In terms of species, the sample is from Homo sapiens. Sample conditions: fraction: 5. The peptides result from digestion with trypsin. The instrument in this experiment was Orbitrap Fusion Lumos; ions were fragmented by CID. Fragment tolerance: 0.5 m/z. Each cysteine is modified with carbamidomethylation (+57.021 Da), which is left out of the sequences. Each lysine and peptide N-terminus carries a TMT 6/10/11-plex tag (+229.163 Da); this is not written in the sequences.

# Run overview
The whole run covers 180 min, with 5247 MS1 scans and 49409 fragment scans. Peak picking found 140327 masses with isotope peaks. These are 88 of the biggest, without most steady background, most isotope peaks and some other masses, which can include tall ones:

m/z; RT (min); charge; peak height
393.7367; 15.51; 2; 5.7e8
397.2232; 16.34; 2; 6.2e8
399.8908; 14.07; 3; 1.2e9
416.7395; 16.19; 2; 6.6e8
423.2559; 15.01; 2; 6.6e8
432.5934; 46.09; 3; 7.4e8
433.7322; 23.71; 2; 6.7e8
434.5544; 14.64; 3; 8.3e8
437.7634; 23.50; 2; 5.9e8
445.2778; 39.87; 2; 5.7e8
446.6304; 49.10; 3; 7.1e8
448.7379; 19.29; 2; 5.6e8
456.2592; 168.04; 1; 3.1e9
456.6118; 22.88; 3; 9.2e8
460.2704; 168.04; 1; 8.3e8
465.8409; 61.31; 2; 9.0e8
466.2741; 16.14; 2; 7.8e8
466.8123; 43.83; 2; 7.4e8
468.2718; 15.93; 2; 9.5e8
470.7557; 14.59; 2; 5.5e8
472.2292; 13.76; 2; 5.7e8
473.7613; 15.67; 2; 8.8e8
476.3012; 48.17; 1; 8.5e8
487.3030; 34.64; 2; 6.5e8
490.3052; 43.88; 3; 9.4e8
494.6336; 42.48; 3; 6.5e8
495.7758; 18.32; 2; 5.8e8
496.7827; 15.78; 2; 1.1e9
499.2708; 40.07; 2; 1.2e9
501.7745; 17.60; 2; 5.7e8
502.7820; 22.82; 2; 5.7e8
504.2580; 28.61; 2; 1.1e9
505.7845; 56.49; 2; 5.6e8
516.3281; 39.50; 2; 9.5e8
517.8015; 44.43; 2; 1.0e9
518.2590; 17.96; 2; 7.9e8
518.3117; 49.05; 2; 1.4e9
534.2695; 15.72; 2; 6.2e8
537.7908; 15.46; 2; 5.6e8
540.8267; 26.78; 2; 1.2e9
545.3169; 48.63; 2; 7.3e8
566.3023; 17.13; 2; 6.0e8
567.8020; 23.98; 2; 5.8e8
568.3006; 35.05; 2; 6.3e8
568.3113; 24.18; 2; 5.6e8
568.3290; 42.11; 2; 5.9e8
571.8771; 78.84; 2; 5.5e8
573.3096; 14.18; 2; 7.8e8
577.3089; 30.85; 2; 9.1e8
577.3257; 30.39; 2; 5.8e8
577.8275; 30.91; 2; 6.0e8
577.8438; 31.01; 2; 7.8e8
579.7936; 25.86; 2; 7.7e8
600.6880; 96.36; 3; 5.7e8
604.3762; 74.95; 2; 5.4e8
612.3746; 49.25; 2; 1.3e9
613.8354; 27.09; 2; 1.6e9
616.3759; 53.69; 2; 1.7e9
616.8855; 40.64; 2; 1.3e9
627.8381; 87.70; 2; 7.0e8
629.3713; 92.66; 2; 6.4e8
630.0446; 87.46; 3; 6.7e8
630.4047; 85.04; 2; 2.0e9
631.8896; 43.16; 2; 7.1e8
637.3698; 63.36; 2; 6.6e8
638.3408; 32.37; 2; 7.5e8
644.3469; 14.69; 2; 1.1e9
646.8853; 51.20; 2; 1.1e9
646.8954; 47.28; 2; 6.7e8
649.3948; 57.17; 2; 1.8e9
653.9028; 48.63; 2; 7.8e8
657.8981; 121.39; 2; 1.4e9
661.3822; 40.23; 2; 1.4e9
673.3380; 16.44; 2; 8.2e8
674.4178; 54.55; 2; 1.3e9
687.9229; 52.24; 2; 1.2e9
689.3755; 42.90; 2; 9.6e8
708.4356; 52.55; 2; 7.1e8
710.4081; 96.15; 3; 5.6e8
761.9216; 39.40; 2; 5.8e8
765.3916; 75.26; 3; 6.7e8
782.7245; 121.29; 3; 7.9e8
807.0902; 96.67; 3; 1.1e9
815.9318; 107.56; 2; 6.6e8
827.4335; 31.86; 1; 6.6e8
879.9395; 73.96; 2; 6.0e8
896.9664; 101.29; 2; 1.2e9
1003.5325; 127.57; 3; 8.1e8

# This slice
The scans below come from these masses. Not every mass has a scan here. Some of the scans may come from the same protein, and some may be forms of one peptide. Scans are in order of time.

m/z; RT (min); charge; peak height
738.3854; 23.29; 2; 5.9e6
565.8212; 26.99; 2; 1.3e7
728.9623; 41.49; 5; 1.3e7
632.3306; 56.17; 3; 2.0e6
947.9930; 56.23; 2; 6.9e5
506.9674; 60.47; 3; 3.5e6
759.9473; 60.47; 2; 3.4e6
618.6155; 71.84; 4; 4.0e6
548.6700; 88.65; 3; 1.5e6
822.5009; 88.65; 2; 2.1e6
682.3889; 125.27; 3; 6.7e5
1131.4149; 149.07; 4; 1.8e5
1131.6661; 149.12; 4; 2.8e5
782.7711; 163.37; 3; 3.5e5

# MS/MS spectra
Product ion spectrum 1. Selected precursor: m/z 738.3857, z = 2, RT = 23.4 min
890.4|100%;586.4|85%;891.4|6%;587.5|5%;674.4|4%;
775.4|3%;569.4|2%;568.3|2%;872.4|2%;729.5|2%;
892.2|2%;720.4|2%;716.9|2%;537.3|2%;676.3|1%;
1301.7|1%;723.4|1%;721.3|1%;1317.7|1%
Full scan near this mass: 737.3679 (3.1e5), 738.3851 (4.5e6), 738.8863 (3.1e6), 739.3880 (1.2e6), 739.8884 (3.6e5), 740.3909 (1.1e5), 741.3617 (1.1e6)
Peptide matches: {"GSSSGAVDPSVQR": 0.90}
Protein: Sterol regulatory element-binding protein 2 (SREBF2, Q12772)
Marked peaks:
y5-H2O 568.3
y5-NH3 569.4
y5 586.4
b6 676.3
b7 775.4
b8-H2O 872.4
b8 890.4
b8 13C 891.4
b12 1301.7

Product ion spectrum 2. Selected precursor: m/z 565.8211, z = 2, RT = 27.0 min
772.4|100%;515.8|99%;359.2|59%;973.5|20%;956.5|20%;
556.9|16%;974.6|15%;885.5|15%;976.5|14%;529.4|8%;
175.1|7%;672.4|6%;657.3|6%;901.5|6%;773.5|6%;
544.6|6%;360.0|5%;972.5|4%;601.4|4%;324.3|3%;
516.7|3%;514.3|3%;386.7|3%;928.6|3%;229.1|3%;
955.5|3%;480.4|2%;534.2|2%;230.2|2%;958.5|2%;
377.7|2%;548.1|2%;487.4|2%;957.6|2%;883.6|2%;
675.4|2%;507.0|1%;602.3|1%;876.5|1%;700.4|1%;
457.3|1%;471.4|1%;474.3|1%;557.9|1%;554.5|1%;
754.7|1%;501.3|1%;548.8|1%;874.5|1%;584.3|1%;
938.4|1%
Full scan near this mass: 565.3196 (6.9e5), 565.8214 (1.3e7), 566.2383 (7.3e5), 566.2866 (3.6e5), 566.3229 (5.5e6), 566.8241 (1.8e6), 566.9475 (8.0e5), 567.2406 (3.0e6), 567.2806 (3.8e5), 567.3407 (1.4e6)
Peptide matches: {"QADLDLAR": 0.99}
Protein: Sterol regulatory element-binding protein 2 (SREBF2, Q12772) (or a close relative)
Marked peaks:
y1 175.1
y2-NH3 229.1
y3 359.2
y3 13C 360.0
p-H2O++ 556.9
b4 657.3
b5 772.4
b6 885.5
a7 928.6
b7 956.5
b7 13C 957.6

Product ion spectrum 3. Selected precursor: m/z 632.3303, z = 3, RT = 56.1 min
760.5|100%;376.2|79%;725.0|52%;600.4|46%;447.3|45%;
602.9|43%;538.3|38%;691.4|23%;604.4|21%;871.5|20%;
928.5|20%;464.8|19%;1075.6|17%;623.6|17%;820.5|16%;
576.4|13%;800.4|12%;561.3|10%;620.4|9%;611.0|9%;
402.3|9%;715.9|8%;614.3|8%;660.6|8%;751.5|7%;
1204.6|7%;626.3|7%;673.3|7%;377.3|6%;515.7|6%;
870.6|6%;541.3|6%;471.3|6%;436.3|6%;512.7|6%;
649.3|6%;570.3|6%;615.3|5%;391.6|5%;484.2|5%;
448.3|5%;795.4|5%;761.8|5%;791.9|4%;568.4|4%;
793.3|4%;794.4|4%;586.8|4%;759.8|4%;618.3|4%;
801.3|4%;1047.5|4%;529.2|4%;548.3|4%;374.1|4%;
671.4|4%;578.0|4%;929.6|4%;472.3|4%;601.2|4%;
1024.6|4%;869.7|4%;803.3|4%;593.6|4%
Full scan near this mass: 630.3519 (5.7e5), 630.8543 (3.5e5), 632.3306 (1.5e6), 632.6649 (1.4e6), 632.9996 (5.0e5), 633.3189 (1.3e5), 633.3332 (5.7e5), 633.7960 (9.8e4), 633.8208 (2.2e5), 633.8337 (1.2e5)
Peptide matches: {"ATPATEAGFEDEAK": 0.99}
Protein: Sterol regulatory element-binding protein 2 (SREBF2, Q12772)
Marked peaks:
y1 376.2
y1 13C 377.3
b2 402.3
b7++ 436.3
y2 447.3
y2 13C 448.3
b8++ 464.8
a3 471.3
y6++ 484.2
y7++ 512.7
b9++ 538.3
y8++ 548.3
b4 570.3
y3 576.4
b10++ 602.9
b5 671.4
y4 691.4
b12-H2O++ 715.9
b12++ 725.0
b13++ 760.5
b6 800.4
b6 13C 801.3
y5 820.5
b7 871.5
b8 928.5
b8 13C 929.6
y7 1024.6
b9 1075.6
b10 1204.6

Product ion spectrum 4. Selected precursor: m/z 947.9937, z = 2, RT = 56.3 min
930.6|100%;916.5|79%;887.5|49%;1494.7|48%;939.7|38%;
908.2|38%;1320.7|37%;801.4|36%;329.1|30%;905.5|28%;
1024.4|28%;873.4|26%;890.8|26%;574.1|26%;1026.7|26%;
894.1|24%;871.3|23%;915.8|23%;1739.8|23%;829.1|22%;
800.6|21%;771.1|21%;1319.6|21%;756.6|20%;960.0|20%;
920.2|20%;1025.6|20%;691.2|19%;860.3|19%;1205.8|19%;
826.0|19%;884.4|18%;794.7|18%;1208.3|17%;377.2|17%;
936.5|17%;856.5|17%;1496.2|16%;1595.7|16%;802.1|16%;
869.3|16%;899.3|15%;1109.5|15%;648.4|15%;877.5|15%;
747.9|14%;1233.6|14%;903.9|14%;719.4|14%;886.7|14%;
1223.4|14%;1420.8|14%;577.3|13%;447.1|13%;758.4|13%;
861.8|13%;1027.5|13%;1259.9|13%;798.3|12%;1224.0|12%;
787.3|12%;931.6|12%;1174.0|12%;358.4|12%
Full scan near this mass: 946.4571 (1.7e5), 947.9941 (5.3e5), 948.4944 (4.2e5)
The same neutral mass as scan 3, in a different charge state and at about the same time. Recurring here: scan 3's b6, b7, y2, y4 and y7.
Peptide matches: {"ATPATEAGFEDEAK": 0.90}
Protein: Sterol regulatory element-binding protein 2 (SREBF2, Q12772)
Marked peaks:
y2 447.1
y4 691.2
b6 800.6
b7 871.3
y7 1024.4
b11 1319.6

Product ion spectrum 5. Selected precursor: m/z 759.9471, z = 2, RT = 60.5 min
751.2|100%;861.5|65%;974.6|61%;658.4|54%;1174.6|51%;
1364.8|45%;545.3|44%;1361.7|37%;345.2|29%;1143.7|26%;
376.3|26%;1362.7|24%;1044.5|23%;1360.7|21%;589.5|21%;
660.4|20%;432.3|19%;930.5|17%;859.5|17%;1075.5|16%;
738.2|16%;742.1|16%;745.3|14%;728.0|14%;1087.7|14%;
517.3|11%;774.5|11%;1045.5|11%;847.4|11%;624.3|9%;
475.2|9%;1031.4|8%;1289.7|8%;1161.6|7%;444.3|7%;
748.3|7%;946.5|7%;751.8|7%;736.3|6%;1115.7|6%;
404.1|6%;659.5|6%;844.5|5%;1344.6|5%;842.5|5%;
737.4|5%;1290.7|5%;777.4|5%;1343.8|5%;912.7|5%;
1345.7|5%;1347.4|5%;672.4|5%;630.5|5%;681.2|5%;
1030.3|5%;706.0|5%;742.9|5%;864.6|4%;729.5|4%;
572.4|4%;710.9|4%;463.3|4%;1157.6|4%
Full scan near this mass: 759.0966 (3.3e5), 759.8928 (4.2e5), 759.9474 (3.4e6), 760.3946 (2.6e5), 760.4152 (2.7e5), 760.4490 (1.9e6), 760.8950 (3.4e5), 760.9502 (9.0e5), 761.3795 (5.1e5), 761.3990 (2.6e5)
Peptide matches: {"DSIISNANVK": 0.99}
Protein: Probable JmjC domain-containing histone demethylation protein 2C (JMJD1C, Q15652)
Marked peaks:
b1 345.2
y1 376.3
b2 432.3
y2 475.2
a3 517.3
b3 545.3
y3-NH3 572.4
y3 589.5
a4 630.5
b4 658.4
b4 13C 659.5
y4 660.4
b5 745.3
p-H2O++ 751.2
y5 774.5
b6-NH3 842.5
y6-NH3 844.5
b6 859.5
y6 861.5
b7 930.5
y7 974.6
b8 1044.5
b8 13C 1045.5
y8 1087.7
a9 1115.7
b9 1143.7
y9 1174.6

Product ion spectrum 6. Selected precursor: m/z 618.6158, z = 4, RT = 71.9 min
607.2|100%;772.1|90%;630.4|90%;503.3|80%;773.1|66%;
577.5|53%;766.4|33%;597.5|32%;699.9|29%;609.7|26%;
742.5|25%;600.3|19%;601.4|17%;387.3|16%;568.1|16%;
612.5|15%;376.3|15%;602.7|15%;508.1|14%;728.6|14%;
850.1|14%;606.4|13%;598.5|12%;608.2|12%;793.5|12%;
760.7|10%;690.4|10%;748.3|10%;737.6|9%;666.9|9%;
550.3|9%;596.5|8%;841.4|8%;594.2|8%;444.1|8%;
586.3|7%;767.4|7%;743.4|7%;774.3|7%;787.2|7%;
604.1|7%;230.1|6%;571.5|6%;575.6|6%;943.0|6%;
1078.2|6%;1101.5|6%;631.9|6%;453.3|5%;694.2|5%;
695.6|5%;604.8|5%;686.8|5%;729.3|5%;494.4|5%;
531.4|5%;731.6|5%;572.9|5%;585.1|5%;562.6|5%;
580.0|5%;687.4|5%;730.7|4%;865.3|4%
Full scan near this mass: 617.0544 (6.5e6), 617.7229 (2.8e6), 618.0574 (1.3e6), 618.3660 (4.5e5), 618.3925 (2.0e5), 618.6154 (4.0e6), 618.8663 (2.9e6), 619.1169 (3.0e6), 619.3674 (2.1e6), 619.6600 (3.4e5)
Peptide matches: {"KGEIEEDLKPNGVLSR": 0.99}
Protein: Probable JmjC domain-containing histone demethylation protein 2C (JMJD1C, Q15652)
Marked peaks:
b3++ 387.3
b4++ 444.1
y5 531.4
y8++ 550.3
b6++ 572.9
b9+++ 577.5
y9++ 607.2
b7++ 630.4
b12+++ 666.9
b13+++ 699.9
b14+++ 737.6
y7 742.5
y7 13C 743.4
b15+++ 766.4
y12++ 793.5
y13++ 850.1
y15++ 943.0

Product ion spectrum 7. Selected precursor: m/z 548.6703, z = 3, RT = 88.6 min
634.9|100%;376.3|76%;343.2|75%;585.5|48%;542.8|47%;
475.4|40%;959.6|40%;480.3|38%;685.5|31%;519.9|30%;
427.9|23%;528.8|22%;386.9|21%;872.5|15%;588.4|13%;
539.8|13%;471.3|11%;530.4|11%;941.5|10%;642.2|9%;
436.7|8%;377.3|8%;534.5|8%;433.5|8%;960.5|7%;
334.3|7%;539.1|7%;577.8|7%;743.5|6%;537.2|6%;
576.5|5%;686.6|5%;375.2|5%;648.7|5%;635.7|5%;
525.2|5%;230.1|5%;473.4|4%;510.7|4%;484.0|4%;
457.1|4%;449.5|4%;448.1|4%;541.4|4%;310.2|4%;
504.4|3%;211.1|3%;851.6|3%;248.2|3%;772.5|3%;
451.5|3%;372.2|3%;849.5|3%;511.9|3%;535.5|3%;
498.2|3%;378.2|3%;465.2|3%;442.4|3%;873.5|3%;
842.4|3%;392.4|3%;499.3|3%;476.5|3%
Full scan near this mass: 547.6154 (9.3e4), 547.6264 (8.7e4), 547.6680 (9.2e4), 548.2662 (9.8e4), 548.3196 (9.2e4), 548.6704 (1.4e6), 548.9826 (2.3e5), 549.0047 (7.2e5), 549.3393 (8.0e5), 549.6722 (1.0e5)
Peptide matches: {"ALEVTESPLVK": 0.99}
Protein: Sterol regulatory element-binding protein 2 (SREBF2, Q12772)
Marked peaks:
y4++ 343.2
b5++ 372.2
y1 376.3
y1 13C 377.3
y5++ 386.9
b6-H2O++ 427.9
b6++ 436.7
b7-H2O++ 471.3
y2 475.4
y2 13C 476.5
b7++ 480.3
b8-H2O++ 519.9
b8++ 528.8
p-H2O+++ 542.8
b9++ 585.5
y3 588.4
b10++ 634.9
y4 685.5
y4 13C 686.6
b5 743.5
y5 772.5
b6 872.5
b6 13C 873.5
b7-H2O 941.5
b7 959.6
b7 13C 960.5

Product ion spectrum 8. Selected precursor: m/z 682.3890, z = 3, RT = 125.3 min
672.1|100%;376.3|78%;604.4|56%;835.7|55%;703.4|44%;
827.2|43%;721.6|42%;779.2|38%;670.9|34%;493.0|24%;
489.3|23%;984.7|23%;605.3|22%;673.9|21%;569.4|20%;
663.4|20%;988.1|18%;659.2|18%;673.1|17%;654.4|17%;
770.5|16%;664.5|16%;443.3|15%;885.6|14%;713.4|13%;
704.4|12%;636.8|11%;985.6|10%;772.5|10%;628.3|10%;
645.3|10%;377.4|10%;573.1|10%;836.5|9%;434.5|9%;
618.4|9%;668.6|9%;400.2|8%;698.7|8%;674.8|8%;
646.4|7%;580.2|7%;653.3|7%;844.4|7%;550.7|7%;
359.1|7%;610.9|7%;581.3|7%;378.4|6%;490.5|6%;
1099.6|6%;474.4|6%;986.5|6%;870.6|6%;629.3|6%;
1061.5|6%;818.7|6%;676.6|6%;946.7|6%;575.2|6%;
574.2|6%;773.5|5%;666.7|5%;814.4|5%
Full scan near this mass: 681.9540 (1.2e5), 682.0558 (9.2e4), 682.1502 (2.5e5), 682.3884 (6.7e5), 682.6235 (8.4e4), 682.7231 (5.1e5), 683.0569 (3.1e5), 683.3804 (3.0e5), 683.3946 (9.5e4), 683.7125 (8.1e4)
Peptide matches: {"GIDLGSLVDNEVDLK": 0.99}
Protein: Sterol regulatory element-binding protein 2 (SREBF2, Q12772)
Marked peaks:
y1 376.3
y1 13C 377.4
b2 400.2
b7-H2O++ 434.5
b7++ 443.3
y2 489.3
y2 13C 490.5
b8++ 493.0
y3 604.4
y3 13C 605.3
b4 or y9-H2O++ 628.3
b11++ 672.1
y4 703.4
y4 13C 704.4
b12++ 721.6
b6 772.5
b6 13C 773.5
b13++ 779.2
b14++ 835.7
b7 885.6
y6 946.7
b8 984.7
b8 13C 985.6
y7 1061.5
b9 1099.6

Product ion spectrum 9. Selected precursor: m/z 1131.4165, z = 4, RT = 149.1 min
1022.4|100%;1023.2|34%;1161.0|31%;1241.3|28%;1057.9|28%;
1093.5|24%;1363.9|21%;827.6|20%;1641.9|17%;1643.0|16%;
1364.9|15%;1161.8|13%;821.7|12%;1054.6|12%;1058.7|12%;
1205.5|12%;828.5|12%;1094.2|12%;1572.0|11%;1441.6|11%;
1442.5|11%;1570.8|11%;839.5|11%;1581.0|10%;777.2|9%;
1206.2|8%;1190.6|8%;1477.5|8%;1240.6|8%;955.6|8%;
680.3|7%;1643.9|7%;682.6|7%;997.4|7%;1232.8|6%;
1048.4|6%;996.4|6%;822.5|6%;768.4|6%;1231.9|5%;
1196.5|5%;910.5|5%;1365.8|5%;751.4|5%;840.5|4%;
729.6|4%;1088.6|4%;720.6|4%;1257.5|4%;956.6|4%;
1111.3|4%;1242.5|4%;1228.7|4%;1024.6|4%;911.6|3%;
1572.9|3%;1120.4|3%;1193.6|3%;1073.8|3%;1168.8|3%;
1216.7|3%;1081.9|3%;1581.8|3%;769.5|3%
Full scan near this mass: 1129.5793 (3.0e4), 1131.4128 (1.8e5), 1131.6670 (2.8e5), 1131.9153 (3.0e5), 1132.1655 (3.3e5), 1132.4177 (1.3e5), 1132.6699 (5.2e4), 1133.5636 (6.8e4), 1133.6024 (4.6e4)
Peptide matches: {"VLTQTANGTLQTLAPATVQTVAAPQVQQVPVLVQPQIIK": 0.90}
Protein: Sterol regulatory element-binding protein 2 (SREBF2, Q12772)
Marked peaks:
y10++ 682.6
b14++ 821.7
y5 827.6
y5 13C 828.5
y6 955.6
y6 13C 956.6
y16++ 1022.4
y7 1054.6
y17++ 1057.9
b21-H2O++ 1161.0
b22++ 1205.5
b10 1228.7
y21++ 1257.5
y10 1363.9
y10 13C 1364.9
y25++ 1441.6
b13 1570.8
b13 13C 1572.0
b14 1641.9
b14 13C 1643.0

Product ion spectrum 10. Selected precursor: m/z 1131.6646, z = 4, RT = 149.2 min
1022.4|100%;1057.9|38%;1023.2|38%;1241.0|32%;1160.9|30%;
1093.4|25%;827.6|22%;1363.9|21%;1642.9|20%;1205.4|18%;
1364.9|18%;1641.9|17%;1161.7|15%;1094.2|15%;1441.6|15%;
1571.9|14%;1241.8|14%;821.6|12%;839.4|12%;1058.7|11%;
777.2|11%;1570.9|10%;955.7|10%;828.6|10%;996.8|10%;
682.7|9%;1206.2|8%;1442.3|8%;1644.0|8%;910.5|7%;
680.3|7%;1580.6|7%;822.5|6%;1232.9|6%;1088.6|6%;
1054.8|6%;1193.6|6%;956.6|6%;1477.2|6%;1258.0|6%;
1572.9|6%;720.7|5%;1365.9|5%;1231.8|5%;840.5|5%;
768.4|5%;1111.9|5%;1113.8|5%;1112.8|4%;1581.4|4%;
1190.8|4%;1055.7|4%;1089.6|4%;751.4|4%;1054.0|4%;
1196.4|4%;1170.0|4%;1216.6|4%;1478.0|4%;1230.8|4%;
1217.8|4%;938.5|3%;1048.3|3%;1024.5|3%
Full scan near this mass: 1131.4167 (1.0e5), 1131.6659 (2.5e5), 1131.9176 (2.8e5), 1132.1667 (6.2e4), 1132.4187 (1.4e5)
Peptide matches: {"VLTQTANGTLQTLAPATVQTVAAPQVQQVPVLVQPQIIK as its M+1 isotope": 0.75, "VLTQTAN(deam)GTLQTLAPATVQTVAAPQVQQVPVLVQPQIIK": 0.10}
Protein: Sterol regulatory element-binding protein 2 (SREBF2, Q12772)
Marked peaks (first sequence):
y10++ 682.7
b14++ 821.6
y5 827.6
y5 13C 828.6
y6 955.7
y6 13C 956.6
y16++ 1022.4
y7 1054.8
y7 13C 1055.7
y17++ 1057.9
y18++ 1093.4
b21-H2O++ 1160.9
b22++ 1205.4
b23-H2O++ 1231.8
b23++ 1241.0
y10 1363.9
y10 13C 1364.9
y25++ 1441.6
b13 1570.9
b29++ 1580.6
b14 1641.9
b14 13C 1642.9

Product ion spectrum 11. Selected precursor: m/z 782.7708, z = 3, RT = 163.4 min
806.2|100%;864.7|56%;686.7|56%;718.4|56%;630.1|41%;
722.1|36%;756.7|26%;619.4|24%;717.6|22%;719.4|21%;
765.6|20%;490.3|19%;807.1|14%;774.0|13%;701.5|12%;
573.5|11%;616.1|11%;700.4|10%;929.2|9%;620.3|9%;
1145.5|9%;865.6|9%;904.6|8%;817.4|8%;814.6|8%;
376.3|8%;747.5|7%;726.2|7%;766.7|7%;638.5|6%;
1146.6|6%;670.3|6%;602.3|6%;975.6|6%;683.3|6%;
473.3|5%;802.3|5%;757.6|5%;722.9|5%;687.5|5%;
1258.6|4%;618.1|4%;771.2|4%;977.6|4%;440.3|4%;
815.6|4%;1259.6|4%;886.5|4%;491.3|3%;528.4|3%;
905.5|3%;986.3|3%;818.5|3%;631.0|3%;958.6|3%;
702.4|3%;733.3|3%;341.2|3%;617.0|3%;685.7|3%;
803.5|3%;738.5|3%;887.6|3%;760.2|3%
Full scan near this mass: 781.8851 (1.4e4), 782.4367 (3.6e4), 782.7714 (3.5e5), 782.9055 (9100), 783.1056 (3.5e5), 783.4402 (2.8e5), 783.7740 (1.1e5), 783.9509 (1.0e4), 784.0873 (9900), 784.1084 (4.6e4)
Peptide matches: {"TM(ox)PNILDDIIASVVENK": 0.99}
Protein: Probable JmjC domain-containing histone demethylation protein 2C (JMJD1C, Q15652)
Marked peaks:
y1 376.3
y2-NH3 473.3
y2 490.3
y2 13C 491.3
b8++ 573.5
y3-NH3 602.3
y3 619.4
y3 13C 620.3
b9++ 630.1
b10++ 686.7
y4-H2O 700.4
y4-NH3 701.5
y4-NH3 13C 702.4
y4 718.4
y4 13C 719.4
b11++ 722.1
b12-H2O++ 756.7
b12++ 765.6
b13-H2O++ 806.2
y5 817.4
y5 13C 818.5
b14++ 864.7
y6 904.6
y6 13C 905.5
b15++ 929.2
y7-NH3 958.6
y7 975.6
b8 1145.5
b8 13C 1146.6
b9 1258.6
b9 13C 1259.6

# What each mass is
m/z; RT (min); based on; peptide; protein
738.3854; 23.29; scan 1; GSSSGAVDPSVQR; SREBF2
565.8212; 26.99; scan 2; QADLDLAR; SREBF2 (or a close relative)
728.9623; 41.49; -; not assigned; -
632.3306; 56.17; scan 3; ATPATEAGFEDEAK; SREBF2
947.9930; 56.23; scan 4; ATPATEAGFEDEAK; SREBF2
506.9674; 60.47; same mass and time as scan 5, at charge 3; DSIISNANVK; JMJD1C
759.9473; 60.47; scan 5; DSIISNANVK; JMJD1C
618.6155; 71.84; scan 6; KGEIEEDLKPNGVLSR; JMJD1C
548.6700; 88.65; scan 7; ALEVTESPLVK; SREBF2
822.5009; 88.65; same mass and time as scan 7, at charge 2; ALEVTESPLVK; SREBF2
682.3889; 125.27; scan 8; GIDLGSLVDNEVDLK; SREBF2
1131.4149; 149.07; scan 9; VLTQTANGTLQTLAPATVQTVAAPQVQQVPVLVQPQIIK; SREBF2
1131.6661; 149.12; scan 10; VLTQTANGTLQTLAPATVQTVAAPQVQQVPVLVQPQIIK as its M+1 isotope (uncertain); SREBF2
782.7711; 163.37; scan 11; TM(ox)PNILDDIIASVVENK; JMJD1C

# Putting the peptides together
- Scans 1, 2, 3, 4, 7, 8, 9 and 10: 6 peptides of Sterol regulatory element-binding protein 2 (SREBF2, Q12772). These scans cover residues 78-90, 211-249, 406-420, 580-587, 647-660 and 908-918 of its 1141 residues. 1 of the peptides could also come from a close relative.
- Scans 5, 6 and 11: 3 peptides of Probable JmjC domain-containing histone demethylation protein 2C (JMJD1C, Q15652). These scans cover residues 1661-1676, 2104-2120 and 2227-2236 of its 2540 residues.